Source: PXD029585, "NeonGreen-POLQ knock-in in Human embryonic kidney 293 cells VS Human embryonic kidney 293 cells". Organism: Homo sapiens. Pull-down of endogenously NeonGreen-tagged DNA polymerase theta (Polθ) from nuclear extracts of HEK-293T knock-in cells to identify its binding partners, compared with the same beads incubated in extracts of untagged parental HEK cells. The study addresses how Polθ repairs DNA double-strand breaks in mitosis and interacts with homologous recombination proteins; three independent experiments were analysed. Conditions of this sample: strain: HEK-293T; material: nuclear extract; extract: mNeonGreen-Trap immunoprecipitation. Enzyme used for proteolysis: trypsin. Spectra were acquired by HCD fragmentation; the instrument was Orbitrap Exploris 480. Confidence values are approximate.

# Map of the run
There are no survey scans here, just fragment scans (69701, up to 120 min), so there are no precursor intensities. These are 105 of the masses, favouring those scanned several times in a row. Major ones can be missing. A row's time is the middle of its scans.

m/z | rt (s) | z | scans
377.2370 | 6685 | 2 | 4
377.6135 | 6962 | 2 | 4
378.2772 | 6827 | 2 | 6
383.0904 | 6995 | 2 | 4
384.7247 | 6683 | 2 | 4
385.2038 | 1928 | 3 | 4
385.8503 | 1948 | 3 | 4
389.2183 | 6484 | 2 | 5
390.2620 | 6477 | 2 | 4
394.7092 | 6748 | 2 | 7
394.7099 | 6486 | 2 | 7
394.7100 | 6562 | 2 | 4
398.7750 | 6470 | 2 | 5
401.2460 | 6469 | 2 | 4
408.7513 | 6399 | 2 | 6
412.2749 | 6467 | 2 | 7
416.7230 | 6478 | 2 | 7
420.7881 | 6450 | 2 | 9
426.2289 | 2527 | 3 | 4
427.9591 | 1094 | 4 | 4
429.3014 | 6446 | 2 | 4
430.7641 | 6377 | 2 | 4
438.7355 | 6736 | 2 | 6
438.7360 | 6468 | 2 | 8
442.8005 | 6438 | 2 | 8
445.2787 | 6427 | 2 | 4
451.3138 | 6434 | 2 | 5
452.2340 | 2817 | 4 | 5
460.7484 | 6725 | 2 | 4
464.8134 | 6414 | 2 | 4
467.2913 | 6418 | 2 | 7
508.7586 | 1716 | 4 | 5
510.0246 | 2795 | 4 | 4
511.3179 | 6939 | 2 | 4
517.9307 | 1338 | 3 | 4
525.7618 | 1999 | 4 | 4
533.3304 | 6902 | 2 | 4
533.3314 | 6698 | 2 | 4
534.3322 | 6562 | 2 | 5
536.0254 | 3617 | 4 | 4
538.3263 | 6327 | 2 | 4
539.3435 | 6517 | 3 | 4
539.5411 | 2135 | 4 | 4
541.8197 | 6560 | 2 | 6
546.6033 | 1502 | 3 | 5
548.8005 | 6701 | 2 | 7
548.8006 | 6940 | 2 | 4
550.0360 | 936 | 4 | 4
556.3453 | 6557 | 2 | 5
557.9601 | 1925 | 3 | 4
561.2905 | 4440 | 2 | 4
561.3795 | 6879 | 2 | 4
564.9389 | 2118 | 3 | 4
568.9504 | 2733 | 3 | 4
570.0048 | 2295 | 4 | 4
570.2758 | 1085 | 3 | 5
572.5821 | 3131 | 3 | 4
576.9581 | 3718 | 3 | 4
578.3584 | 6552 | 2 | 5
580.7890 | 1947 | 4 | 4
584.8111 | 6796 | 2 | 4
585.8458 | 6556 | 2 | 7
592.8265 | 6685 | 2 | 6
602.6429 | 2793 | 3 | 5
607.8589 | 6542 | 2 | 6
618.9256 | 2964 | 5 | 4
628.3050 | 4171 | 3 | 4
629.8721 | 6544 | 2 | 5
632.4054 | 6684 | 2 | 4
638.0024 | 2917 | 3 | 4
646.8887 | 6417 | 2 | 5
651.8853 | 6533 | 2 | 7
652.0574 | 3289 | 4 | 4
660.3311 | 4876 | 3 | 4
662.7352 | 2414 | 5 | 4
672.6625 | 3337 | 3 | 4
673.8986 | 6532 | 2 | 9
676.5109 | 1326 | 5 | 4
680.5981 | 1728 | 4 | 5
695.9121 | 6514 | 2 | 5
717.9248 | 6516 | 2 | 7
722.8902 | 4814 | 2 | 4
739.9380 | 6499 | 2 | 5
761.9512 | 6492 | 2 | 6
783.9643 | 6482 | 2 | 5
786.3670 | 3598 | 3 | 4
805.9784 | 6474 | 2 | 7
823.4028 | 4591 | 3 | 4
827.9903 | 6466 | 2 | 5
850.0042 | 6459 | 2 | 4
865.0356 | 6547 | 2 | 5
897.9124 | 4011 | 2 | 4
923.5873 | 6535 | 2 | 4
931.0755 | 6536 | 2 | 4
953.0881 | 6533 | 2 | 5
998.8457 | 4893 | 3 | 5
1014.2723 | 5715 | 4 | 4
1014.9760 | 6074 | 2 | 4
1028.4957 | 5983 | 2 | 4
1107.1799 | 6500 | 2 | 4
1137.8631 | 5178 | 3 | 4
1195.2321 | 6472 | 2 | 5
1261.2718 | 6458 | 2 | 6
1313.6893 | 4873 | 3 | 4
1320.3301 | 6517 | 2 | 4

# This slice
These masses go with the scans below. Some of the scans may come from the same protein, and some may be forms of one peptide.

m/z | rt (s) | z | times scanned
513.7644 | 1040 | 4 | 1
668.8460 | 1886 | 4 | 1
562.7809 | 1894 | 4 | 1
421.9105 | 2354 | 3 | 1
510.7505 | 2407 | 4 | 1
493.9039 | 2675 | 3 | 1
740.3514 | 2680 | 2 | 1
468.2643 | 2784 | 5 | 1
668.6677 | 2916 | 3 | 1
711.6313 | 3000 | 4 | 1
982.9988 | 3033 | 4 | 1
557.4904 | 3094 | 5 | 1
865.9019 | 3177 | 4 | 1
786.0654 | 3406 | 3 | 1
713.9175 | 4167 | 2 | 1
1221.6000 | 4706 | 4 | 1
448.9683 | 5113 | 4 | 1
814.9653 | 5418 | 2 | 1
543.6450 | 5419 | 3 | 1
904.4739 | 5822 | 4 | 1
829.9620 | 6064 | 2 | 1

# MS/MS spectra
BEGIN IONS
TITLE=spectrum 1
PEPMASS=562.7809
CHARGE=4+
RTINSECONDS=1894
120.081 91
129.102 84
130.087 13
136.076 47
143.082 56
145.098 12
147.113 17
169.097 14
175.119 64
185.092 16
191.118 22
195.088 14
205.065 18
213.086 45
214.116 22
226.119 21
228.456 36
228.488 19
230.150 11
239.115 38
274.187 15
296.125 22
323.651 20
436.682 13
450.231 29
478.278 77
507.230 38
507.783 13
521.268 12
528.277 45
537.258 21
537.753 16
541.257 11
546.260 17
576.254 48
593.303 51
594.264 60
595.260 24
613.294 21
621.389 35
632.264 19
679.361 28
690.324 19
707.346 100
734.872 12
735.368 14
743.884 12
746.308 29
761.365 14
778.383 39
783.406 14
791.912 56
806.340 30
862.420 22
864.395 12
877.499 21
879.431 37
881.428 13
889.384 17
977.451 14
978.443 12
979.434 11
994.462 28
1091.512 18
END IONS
Identified fragments:
- 120.081: imm(F)
- 175.119: y_1
- 143.082: b_2
- 791.912: y_13²⁺
- 528.277: y_13³⁺
- 621.389: y_5
- 679.361: y_11²⁺
- 214.116: b_3
- 877.499: y_7
- 735.368: y_12-NH3²⁺ isotope
- 783.406: y_13-NH3²⁺
- 507.783: y_8²⁺
- 734.872: y_12-NH3²⁺
Best match: AAAFM[Oxidation]GTPQNQTHQQPHVLR (90%)
Protein: Treslin (TICRR, Q7Z2Z1)

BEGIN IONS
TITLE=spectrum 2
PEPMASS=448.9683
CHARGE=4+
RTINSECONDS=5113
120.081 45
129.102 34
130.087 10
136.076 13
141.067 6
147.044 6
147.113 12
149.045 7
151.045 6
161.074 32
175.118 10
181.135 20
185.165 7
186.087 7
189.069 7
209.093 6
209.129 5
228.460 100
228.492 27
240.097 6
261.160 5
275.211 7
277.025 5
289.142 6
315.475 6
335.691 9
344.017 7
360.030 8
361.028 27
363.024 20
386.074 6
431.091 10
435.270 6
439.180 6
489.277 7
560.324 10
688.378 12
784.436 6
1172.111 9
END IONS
Identified fragments: -
Best match: no confident match

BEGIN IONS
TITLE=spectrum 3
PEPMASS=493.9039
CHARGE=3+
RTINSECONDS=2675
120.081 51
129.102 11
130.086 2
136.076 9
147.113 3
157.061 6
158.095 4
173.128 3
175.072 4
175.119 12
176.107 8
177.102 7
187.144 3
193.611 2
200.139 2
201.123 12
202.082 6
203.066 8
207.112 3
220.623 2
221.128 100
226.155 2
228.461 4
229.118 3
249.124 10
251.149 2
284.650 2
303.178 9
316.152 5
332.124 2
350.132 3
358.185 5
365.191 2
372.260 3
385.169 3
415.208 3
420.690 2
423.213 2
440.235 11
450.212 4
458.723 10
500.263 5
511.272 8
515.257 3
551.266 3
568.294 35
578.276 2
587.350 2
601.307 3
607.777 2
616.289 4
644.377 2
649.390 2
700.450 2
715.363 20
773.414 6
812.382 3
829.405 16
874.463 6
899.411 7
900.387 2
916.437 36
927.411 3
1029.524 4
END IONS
Identified fragments:
- 221.128: a_2
- 120.081: imm(F)
- 916.437: y_8
- 568.294: y_5
- 715.363: y_6
- 829.405: y_7
- 201.123: internal-IS
- 175.119: y_1
- 440.235: y_3
- 249.124: b_2
- 458.723: y_8²⁺
- 303.178: y_2
- 511.272: y_4
- 203.066: internal-SD
- 899.411: y_8-NH3
- 202.082: internal-SN
- 316.152: internal-SDI
- 358.185: y_6²⁺
- 450.212: y_8-NH3²⁺
- 616.289: y_11²⁺
- 1029.524: y_9
- 175.072: internal-SD-CO
- 415.208: y_7²⁺
- 173.128: internal-IS-CO
- 551.266: y_5-NH3
- 812.382: y_7-NH3
- 350.132: internal-FSD
- 229.118: internal-DI
- 220.623: y_3²⁺
- 284.650: y_5²⁺
- 423.213: y_3-NH3
- 607.777: y_11-NH3²⁺
- 332.124: internal-FSD-H2O
Best match: TFSDISNFGAHQR (99%)
Protein: Zinc finger protein 691 (ZNF691, Q5VV52)

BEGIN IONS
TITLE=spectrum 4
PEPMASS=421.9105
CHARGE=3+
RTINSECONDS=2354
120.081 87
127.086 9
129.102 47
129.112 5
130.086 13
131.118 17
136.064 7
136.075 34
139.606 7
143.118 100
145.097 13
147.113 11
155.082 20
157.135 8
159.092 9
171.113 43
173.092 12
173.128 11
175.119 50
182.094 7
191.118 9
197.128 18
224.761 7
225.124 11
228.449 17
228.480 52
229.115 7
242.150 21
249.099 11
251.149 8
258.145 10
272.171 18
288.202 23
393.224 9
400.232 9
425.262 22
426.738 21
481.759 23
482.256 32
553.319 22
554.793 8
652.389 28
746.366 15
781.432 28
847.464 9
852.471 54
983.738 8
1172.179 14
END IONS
Identified fragments:
- 143.118: a_2
- 852.471: y_7
- 175.119: y_1
- 171.113: b_2
- 482.256: y_8-NH3²⁺
- 781.432: y_6
- 652.389: y_5
- 288.202: y_2
- 481.759: y_8-H2O²⁺
- 553.319: y_4
- 425.262: y_3
- 242.150: internal-LQ
- 426.738: y_7²⁺
- 251.149: internal-HL
Best match: AVLQAEVQHLR (99%)
Protein: Signal-induced proliferation-associated 1-like protein 2 (SIPA1L2, Q9P2F8)

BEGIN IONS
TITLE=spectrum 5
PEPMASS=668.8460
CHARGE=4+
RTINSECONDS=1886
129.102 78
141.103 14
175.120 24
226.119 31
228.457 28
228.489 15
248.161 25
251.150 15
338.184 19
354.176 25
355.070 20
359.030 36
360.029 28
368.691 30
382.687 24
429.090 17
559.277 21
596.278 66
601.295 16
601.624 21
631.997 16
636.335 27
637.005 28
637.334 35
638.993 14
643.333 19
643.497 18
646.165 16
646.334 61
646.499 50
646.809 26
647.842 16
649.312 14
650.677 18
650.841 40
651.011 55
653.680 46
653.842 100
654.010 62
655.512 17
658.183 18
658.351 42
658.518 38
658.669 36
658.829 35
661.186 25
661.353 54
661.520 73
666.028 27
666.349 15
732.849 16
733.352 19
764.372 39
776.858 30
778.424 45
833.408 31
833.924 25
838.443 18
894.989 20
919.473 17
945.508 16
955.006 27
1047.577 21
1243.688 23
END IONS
Identified fragments:
- 129.102: y_1-H2O
- 596.278: b_5
- 778.424: y_14²⁺
- 764.372: b_7
- 637.334: y_17³⁺ isotope
- 637.005: y_17³⁺
- 955.006: y_17²⁺
- 248.161: y_2
- 833.924: y_15-NH3²⁺
- 354.176: b_3-H2O
- 382.687: b_7²⁺
- 1243.688: y_11
- 559.277: b_10²⁺
- 1047.577: y_9
- 919.473: y_8
Best match: KENSHPAPQQPSQPVKDTVQEVTK (90%)
Protein: Treslin (TICRR, Q7Z2Z1)

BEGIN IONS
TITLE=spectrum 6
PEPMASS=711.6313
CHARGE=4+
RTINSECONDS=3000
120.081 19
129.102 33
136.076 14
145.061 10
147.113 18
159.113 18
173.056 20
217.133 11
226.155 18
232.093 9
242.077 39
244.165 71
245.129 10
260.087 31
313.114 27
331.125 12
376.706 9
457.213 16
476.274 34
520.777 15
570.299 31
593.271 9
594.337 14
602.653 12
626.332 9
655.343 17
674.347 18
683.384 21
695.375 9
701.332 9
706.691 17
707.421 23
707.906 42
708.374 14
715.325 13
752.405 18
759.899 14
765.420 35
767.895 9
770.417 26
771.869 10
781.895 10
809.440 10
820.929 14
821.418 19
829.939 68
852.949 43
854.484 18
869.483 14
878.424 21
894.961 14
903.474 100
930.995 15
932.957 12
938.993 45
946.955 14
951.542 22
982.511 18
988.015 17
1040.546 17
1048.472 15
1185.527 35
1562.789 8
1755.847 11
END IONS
Identified fragments:
- 852.949: y_15²⁺
- 129.102: y_1-H2O
- 570.299: b_5
- 770.417: b_7
- 683.384: b_6
- 147.113: y_1
- 752.405: b_7-H2O
- 988.015: y_18²⁺
- 1040.546: b_10
- 457.213: b_4
- 930.995: y_17²⁺
- 520.777: b_10²⁺
- 759.899: y_13²⁺
- 869.483: b_8
- 809.440: y_14²⁺
- 376.706: b_7-H2O²⁺
- 695.375: y_12²⁺
Best match: RGDQLLSVNGVSVEGEHHEKAVELLK (99%)
Protein: Protein lin-7 homolog C (LIN7C, Q9NUP9) (or a close relative)

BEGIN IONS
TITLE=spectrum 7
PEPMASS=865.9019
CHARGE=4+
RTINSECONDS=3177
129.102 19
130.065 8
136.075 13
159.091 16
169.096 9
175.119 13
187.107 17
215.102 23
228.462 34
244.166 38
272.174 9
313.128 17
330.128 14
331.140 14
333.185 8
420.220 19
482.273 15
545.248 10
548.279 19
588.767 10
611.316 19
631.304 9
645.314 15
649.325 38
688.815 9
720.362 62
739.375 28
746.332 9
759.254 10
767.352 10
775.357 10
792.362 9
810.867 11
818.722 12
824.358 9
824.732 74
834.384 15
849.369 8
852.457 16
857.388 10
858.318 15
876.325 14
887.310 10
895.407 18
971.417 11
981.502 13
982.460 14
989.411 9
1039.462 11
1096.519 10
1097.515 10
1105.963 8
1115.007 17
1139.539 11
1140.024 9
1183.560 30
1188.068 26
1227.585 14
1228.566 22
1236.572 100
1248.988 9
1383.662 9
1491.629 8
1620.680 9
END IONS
Identified fragments:
- 1236.572: y_22²⁺
- 824.732: y_22³⁺
- 244.166: y_2
- 1183.560: y_10
- 739.375: y_6
- 1188.068: y_21²⁺
- 215.102: b_2
- 129.102: y_1-H2O
- 611.316: y_5
- 313.128: internal-GSW-H2O
- 187.107: a_2
- 159.091: imm(W)
- 852.457: y_7
- 482.273: y_4
- 858.318: b_8-H2O
- 982.460: y_17²⁺
- 876.325: b_8
- 331.140: internal-GSW
- 330.128: b_3
- 1227.585: y_22-H2O²⁺
- 981.502: y_8
- 1039.462: b_19²⁺
- 1139.539: y_20²⁺
- 971.417: b_9-H2O
- 1097.515: y_9 isotope
- 1096.519: y_9
- 792.362: y_21³⁺
- 1383.662: y_12
- 989.411: b_9
Best match: VDDSEGSWIPPGEKEHGQESLSDELQETHPK (99%)
Protein: Zinc finger protein 691 (ZNF691, Q5VV52)

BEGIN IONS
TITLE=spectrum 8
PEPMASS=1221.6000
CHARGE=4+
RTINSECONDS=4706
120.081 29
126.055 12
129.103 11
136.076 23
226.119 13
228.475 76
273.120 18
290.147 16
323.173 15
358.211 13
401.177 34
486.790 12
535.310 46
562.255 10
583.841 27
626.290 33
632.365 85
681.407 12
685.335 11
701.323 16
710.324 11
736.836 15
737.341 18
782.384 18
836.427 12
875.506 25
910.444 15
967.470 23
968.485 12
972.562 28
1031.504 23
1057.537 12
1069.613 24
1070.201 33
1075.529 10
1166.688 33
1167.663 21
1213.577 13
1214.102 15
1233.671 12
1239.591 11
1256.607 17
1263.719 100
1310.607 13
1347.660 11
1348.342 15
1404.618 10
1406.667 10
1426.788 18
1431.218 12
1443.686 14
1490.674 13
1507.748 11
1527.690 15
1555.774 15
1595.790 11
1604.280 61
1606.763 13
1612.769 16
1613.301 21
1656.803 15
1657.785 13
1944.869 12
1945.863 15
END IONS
Identified fragments: -
Best match: no peptide assigned

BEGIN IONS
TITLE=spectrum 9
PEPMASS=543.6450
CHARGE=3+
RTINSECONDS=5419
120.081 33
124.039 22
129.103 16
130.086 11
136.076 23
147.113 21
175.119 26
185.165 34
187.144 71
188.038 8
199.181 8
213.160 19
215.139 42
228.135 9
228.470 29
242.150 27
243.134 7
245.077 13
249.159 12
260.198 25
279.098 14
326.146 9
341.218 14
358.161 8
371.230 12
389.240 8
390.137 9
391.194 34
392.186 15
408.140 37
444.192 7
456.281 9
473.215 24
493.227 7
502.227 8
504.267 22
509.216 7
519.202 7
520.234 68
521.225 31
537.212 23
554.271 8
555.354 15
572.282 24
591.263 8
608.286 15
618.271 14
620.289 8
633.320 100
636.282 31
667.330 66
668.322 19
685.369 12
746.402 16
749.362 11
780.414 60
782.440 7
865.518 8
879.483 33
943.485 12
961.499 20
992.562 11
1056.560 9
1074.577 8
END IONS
Identified fragments:
- 633.320: y_5
- 187.144: a_2
- 520.234: y_4
- 215.139: b_2
- 391.194: y_3
- 175.119: y_1
- 961.499: y_9
- 746.402: y_6
- 555.354: b_5
- 341.218: internal-LQV
- 943.485: y_9-H2O
- 456.281: b_4
- 228.135: internal-LGG
- 1056.560: y_10-H2O
- 502.227: y_4-H2O
- 1074.577: y_10
- 865.518: b_9-H2O
Best match: TLLQVLGGTILESER (99%)
Protein: Nucleolar protein 9 (NOP9, Q86U38)
Looks chimeric with: GM[Oxidation]GGAFVLVLYDEIK, charge 3, m/z 543.28; its peaks: y_1 147.113, y_2 260.198, y_3 389.240, y_4 504.267, b_6 537.212, b_7 636.282, y_5 667.330, b_8 749.362, y_6 780.414, y_7 879.483, y_8 992.562

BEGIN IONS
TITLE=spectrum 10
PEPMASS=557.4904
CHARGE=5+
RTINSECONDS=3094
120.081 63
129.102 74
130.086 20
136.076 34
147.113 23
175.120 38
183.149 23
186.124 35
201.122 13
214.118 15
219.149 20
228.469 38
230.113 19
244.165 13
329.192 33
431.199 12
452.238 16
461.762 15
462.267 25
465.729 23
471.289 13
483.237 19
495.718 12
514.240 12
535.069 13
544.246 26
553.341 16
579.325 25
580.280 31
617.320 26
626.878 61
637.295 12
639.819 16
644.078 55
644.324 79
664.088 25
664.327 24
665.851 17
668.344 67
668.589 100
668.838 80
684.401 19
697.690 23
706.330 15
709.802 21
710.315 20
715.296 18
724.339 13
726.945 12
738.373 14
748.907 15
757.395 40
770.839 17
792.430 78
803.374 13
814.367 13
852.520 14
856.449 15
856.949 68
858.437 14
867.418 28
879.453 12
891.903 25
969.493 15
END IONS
Identified fragments:
- 792.430: y_14²⁺
- 856.949: y_15²⁺
- 120.081: imm(F)
- 626.878: y_11²⁺
- 175.120: y_1
- 329.192: y_3
- 580.280: internal-PPRGGD
- 617.320: y_16³⁺
- 697.690: y_19³⁺
- 183.149: a_2
- 684.401: y_12²⁺
- 553.341: y_10²⁺
- 748.907: y_13²⁺
- 858.437: y_24³⁺
- 852.520: y_8
Best match: IPPRGGDGPSHESEDFPRPLVTLPGR (90%)
Protein: Isoform 2 of Splicing factor 1 (SF1, Q15637-2) (or a close relative)

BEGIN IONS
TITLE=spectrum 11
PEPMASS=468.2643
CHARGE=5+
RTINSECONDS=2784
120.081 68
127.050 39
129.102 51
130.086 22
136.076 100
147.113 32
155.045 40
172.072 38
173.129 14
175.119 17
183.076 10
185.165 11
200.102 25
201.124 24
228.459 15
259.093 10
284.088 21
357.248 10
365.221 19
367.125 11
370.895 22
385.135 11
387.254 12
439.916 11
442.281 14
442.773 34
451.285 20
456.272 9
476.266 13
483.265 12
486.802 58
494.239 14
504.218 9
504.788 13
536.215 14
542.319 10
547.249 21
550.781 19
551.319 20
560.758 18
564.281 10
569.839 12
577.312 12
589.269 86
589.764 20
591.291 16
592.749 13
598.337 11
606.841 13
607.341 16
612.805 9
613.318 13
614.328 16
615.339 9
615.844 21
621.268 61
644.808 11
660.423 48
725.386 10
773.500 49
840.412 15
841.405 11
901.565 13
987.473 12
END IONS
Identified fragments:
- 120.081: imm(F)
- 129.102: y_1-H2O
- 773.500: y_7
- 660.423: y_6
- 442.773: y_8-NH3²⁺
- 147.113: y_1
- 130.086: y_1-NH3
- 551.319: y_10²⁺
- 451.285: y_8²⁺
- 607.341: b_5-H2O
- 494.239: b_4-H2O
- 901.565: y_8
- 606.841: y_11-NH3²⁺
- 387.254: y_7²⁺
- 542.319: y_10-H2O²⁺
- 615.339: y_11²⁺
Best match: WDPIILKNQQAEQLVFPLGK (90%)
Protein: U3 small nucleolar RNA-associated protein 14 homolog C (UTP14C, Q5TAP6)

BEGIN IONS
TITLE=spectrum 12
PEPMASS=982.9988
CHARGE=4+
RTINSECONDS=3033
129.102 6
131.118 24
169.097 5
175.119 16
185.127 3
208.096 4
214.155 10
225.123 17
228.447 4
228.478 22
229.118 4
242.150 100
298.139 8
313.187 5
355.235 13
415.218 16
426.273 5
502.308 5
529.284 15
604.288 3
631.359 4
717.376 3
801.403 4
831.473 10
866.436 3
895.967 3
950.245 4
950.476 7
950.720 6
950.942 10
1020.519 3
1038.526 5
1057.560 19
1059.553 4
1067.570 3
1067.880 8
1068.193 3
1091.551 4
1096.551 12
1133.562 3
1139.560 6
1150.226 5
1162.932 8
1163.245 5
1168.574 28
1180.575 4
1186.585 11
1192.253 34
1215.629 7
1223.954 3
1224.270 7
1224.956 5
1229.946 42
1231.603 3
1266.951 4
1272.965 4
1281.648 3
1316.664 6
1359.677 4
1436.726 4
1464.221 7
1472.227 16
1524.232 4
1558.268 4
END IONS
Identified fragments: -
Best match: no reliable match

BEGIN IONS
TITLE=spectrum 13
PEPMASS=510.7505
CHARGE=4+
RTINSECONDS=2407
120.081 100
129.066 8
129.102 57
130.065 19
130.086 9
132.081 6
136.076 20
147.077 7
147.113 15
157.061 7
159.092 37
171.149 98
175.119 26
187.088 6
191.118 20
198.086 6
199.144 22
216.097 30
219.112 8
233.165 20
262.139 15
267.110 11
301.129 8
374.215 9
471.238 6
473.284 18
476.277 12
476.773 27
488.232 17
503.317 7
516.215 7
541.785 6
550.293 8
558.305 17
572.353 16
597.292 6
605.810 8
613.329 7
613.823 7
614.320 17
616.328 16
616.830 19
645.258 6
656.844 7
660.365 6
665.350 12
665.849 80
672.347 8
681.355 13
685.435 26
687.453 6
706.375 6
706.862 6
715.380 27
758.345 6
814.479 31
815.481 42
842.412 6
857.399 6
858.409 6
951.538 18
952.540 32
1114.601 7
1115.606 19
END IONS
Identified fragments:
- 120.081: imm(F)
- 129.102: y_1-H2O
- 233.165: a_2
- 147.113: y_1
- 130.086: y_1-NH3
- 842.412: y_7
- 187.088: y_3-H2O²⁺
Best match: FISSEQLQQHLNSHDEK (60%)
Protein: PR domain zinc finger protein 10 (PRDM10, Q9NQV6), if the peptide is right
Looks chimeric with: VVSQYHELVVQAR, charge 3, m/z 509.95; its peaks: y_1 175.119, b_2 199.144, y_3 374.215, y_4 473.284, y_5 572.353, y_6 685.435, y_7 814.479, y_8 951.538, y_9 1114.601

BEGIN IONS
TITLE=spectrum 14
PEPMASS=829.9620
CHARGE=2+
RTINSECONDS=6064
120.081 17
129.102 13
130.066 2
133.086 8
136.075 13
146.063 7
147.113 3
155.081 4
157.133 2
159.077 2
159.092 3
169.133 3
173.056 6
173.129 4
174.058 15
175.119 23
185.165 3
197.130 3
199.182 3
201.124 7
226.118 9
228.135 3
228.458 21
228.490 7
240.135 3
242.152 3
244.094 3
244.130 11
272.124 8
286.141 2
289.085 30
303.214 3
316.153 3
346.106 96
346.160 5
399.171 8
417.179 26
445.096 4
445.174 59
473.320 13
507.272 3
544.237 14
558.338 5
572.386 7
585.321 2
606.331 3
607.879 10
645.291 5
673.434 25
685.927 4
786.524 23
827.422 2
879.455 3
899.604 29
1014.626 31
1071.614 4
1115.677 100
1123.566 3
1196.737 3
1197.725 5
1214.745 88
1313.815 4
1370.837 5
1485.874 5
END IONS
Identified fragments:
- 1115.677: y_10
- 346.106: b_3
- 1214.745: y_11
- 445.174: b_4
- 1014.626: y_9
- 289.085: b_2
- 899.604: y_8
- 417.179: a_4
- 673.434: y_6
- 786.524: y_7
- 175.119: y_1
- 174.058: b_1
- 544.237: b_5
- 473.320: y_4
- 607.879: y_11²⁺
- 272.124: internal-DGV
- 201.124: internal-VT
- 146.063: a_1
- 572.386: y_5
- 173.056: internal-DG
- 558.338: y_10²⁺
- 1197.725: y_11-NH3
- 1370.837: y_13
- 645.291: b_6
- 1485.874: y_14
- 1313.815: y_12
- 685.927: y_13²⁺
- 173.129: internal-VT-CO
- 303.214: y_2
- 1196.737: y_11-H2O
Best match: [Acetyl]-MDGVVTDLITVGLKR (99%)
Protein: Polypyrimidine tract-binding protein 3 (PTBP3, O95758)

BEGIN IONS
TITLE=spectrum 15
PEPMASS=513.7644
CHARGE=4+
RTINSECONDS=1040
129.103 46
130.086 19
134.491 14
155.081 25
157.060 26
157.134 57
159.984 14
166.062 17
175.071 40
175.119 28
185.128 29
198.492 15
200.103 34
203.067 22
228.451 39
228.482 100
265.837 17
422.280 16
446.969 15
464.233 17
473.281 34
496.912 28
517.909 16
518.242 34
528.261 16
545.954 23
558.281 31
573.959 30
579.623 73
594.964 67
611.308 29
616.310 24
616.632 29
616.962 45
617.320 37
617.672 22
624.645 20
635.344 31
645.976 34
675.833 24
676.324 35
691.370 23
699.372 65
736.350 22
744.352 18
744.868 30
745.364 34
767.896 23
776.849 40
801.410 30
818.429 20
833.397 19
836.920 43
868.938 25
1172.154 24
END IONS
Identified fragments:
- 699.372: y_11²⁺
- 175.071: a_2
- 617.320: y_15³⁺
- 518.242: b_5
- 635.344: y_10²⁺
- 175.119: y_1
- 868.938: y_14²⁺
- 767.896: y_12²⁺
- 545.954: y_13³⁺
- 203.067: b_2
- 818.429: y_13²⁺
Best match: SDLTTHQQDHLGKRPYR (90%)
Protein: Zinc finger protein 691 (ZNF691, Q5VV52)

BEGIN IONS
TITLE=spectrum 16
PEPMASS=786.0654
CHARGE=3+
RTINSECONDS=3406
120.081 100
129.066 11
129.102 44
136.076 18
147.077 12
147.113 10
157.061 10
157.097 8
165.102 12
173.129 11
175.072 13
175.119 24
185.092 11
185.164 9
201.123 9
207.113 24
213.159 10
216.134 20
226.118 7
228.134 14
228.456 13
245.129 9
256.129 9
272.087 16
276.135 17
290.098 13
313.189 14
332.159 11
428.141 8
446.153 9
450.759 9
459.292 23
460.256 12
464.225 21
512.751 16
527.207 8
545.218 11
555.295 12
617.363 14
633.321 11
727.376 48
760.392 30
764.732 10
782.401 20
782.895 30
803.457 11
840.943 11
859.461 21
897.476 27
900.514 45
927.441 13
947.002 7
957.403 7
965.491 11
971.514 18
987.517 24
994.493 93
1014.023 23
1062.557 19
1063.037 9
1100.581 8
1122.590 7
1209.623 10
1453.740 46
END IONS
Identified fragments:
- 120.081: imm(F)
- 994.493: y_9
- 727.376: y_13²⁺
- 1453.740: y_13
- 782.895: y_14-NH3²⁺
- 897.476: y_16²⁺
- 175.119: y_1
- 216.134: internal-SK
- 782.401: y_14-H2O²⁺
- 136.076: imm(Y)
- 272.087: b_3-H2O
- 313.189: internal-SKP
- 228.134: internal-VQ
- 175.072: b_2
- 290.098: b_3
- 147.077: a_2
- 460.256: internal-PFSK
- 332.159: y_3-NH3
- 840.943: y_15²⁺
- 545.218: b_6-H2O
- 157.061: b_2-H2O
- 1209.623: y_11
- 213.159: internal-VI
- 245.129: internal-PF
- 446.153: b_5-H2O
- 185.164: internal-VI-CO
- 226.118: internal-QP
- 1122.590: y_10
Best match: SSDSSVIVQPFSKPGYITNSSR (90%)
Protein: Zinc finger protein 280D (ZNF280D, Q6N043)

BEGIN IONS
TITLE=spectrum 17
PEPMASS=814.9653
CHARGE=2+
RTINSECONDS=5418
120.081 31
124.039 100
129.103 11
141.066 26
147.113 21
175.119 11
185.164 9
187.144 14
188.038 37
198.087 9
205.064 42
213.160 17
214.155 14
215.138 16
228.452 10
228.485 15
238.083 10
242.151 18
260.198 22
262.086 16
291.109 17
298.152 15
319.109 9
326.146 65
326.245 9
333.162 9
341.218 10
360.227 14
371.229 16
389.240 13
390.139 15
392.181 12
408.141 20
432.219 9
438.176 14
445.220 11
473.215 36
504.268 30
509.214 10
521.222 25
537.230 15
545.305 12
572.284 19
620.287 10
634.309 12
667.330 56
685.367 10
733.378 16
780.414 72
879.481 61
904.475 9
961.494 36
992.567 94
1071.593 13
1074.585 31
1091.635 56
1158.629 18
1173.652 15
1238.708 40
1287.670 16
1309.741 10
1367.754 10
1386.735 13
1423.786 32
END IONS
The same neutral mass as scan 9, in a different charge state and at about the same time. Recurring here: scan 9's b_2, y_1, y_9 and y_10.
Identified fragments:
- 961.494: y_9
- 1074.585: y_10
- 215.138: b_2
- 1173.652: y_11
- 187.144: a_2
- 175.119: y_1
- 904.475: y_8
Best match: TLLQVLGGTILESER (90%)
Protein: Nucleolar protein 9 (NOP9, Q86U38)
Looks chimeric with: GM[Oxidation]GGAFVLVLYDEIK, charge 2, m/z 814.42; its peaks: y_1 147.113, b_2 205.064, y_2 260.198, b_3 262.086, b_4 319.109, y_3 389.240, y_4 504.268, y_5 667.330, y_6 780.414, y_7 879.481, y_8 992.567, y_9 1091.635, y_10 1238.708, y_11 1309.741, y_13 1423.786

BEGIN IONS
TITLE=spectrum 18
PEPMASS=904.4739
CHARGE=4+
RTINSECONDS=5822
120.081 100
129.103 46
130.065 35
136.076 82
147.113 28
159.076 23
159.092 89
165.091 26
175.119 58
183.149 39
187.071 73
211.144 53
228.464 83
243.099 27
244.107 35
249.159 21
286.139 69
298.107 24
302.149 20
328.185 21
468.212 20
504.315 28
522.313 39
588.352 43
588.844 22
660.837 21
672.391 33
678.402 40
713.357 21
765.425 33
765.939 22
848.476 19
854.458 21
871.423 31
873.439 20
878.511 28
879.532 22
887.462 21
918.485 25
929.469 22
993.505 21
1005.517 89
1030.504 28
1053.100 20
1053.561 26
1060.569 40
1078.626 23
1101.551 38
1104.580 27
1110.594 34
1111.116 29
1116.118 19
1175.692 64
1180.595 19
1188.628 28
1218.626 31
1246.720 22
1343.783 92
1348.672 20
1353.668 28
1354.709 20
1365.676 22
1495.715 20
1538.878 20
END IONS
Identified fragments:
- 120.081: imm(F)
- 1343.783: y_13
- 159.092: imm(W)
- 187.071: b_2
- 286.139: b_3
- 1175.692: y_11
- 175.119: y_1
- 588.352: y_11²⁺
- 678.402: y_6
- 522.313: y_4
- 1110.594: y_30³⁺
- 672.391: y_13²⁺
- 765.425: y_14²⁺
- 878.511: y_8
- 1078.626: y_10
- 159.076: a_2
- 1246.720: y_12
- 328.185: internal-VLD
- 1116.118: y_20²⁺
Best match: GEVLDPTAANRMEPLWTGFWPAPSLSLGVPLHR (90%)
Protein: RUS family member 1 (RUSF1, Q96GQ5)

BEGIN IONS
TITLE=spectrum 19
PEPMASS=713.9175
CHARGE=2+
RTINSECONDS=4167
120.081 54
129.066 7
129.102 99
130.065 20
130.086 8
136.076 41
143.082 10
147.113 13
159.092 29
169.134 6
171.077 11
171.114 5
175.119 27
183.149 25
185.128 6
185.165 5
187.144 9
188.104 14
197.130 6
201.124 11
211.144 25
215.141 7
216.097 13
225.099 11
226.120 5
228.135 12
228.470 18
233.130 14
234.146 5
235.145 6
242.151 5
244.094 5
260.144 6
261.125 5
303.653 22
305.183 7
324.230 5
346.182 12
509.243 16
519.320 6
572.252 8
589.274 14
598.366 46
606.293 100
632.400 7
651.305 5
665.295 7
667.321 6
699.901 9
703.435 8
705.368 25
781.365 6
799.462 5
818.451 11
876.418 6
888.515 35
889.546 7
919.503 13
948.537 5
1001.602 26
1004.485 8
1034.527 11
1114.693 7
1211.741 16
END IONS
Identified fragments:
- 129.102: y_1-H2O
- 888.515: y_9
- 1001.602: y_10
- 1211.741: y_12
- 188.104: a_2
- 216.097: b_2
- 147.113: y_1
- 130.086: y_1-NH3
- 703.435: y_7
- 305.183: y_3
- 632.400: y_6
- 1114.693: y_11
- 519.320: y_5
- 234.146: y_2
Best match: NTPLLGQALTIASK (99%)
Protein: Centromere protein N (CENPN, Q96H22)

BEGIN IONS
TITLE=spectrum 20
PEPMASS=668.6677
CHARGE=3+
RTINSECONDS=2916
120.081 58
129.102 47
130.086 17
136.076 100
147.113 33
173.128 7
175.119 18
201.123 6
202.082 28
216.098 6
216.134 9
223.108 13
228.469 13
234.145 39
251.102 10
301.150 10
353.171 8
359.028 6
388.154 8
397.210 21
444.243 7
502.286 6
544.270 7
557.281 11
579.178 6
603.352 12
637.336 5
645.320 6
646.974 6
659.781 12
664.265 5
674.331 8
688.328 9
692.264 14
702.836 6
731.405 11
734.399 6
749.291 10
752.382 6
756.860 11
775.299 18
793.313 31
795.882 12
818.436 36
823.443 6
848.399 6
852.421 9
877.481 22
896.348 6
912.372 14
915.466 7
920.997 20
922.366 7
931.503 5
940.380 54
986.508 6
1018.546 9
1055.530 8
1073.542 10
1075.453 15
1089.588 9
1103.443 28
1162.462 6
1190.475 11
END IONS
Identified fragments:
- 129.102: y_1-H2O
- 147.113: y_1
- 202.082: b_2
- 397.210: b_4-NH3
- 130.086: y_1-NH3
- 795.882: y_15²⁺
- 301.150: b_3
- 852.421: y_16²⁺
- 702.836: y_13²⁺
Best match: SNVLSVEEGEGLRTADAEK (90%)
Protein: Treslin (TICRR, Q7Z2Z1)
Looks chimeric with: YSSNRPPIASLSQTEVVR, charge 3, m/z 668.69; its peaks: y_1 175.119, b_2 251.102, y_6 731.405, y_7 818.436, b_8 915.466, b_9 986.508, y_9 1018.546, b_10 1073.542, y_10 1089.588

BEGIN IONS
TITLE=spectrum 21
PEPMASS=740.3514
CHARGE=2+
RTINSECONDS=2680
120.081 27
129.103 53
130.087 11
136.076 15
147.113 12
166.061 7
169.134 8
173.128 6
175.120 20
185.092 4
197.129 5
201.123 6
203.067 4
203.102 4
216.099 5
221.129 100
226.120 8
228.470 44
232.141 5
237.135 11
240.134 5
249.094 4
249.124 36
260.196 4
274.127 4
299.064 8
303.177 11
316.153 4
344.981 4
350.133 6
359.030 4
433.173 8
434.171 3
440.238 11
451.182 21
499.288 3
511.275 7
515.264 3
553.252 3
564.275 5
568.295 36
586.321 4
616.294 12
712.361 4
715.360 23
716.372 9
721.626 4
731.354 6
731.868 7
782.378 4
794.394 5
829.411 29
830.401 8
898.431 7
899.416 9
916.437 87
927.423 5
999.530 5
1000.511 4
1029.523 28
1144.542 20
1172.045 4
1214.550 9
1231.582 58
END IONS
Same neutral mass as scan 3, in a different charge state and at about the same time. Recurring here: scan 3's y_3, y_4, y_5, y_6, y_7, y_8, y_9 and y_11²⁺.
Identified fragments:
- 221.129: a_2
- 916.437: y_8
- 1231.582: y_11
- 249.124: b_2
- 568.295: y_5
- 829.411: y_7
- 1029.523: y_9
- 120.081: imm(F)
- 715.360: y_6
- 451.182: b_4
- 1144.542: y_10
- 175.120: y_1
- 616.294: y_11²⁺
- 303.177: y_2
- 440.238: y_3
- 899.416: y_8-NH3
- 1214.550: y_11-NH3
- 433.173: b_4-H2O
- 898.431: y_8-H2O
- 511.275: y_4
- 731.354: precursor-H2O²⁺
- 173.128: internal-IS-CO
- 350.133: internal-FSD
- 201.123: internal-IS
- 316.153: internal-SDI
- 203.067: internal-SD
- 515.264: y_9²⁺
Best match: TFSDISNFGAHQR (99%)
Protein: Zinc finger protein 691 (ZNF691, Q5VV52)

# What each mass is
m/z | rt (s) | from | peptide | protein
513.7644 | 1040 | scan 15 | SDLTTHQQDHLGKRPYR | ZNF691
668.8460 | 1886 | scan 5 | KENSHPAPQQPSQPVKDTVQEVTK | TICRR
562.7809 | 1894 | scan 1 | AAAFM[Oxidation]GTPQNQTHQQPHVLR | TICRR
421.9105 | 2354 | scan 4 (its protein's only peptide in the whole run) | AVLQAEVQHLR | SIPA1L2 (rests on one peptide)
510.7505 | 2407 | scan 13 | FISSEQLQQHLNSHDEK (uncertain) | PRDM10, if the peptide is right
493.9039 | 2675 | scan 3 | TFSDISNFGAHQR | ZNF691
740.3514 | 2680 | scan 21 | TFSDISNFGAHQR | ZNF691
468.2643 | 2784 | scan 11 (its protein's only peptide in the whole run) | WDPIILKNQQAEQLVFPLGK | UTP14C (rests on one peptide)
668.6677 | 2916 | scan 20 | SNVLSVEEGEGLRTADAEK | TICRR
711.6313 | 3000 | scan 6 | RGDQLLSVNGVSVEGEHHEKAVELLK | LIN7C (or a close relative)
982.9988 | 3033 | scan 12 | unknown | -
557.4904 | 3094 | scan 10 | IPPRGGDGPSHESEDFPRPLVTLPGR | SF1 (or a close relative)
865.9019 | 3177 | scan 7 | VDDSEGSWIPPGEKEHGQESLSDELQETHPK | ZNF691
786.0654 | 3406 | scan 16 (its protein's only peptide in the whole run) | SSDSSVIVQPFSKPGYITNSSR | ZNF280D (rests on one peptide)
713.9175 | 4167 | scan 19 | NTPLLGQALTIASK | CENPN
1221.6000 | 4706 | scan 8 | unknown | -
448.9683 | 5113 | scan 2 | unknown | -
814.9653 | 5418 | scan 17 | TLLQVLGGTILESER | NOP9
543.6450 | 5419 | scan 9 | TLLQVLGGTILESER | NOP9
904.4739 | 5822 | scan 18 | GEVLDPTAANRMEPLWTGFWPAPSLSLGVPLHR | RUSF1
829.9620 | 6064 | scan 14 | [Acetyl]-MDGVVTDLITVGLKR | PTBP3

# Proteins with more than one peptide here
- Scans 1, 5 and 20: 3 peptides of Treslin (TICRR, Q7Z2Z1). These scans cover residues 888-911, 1254-1273 and 1480-1498 of its 1910 residues.
- Scans 3, 7, 15 and 21: 3 peptides of Zinc finger protein 691 (ZNF691, Q5VV52). These scans cover residues 56-86, 184-200 and 263-275 of its 315 residues.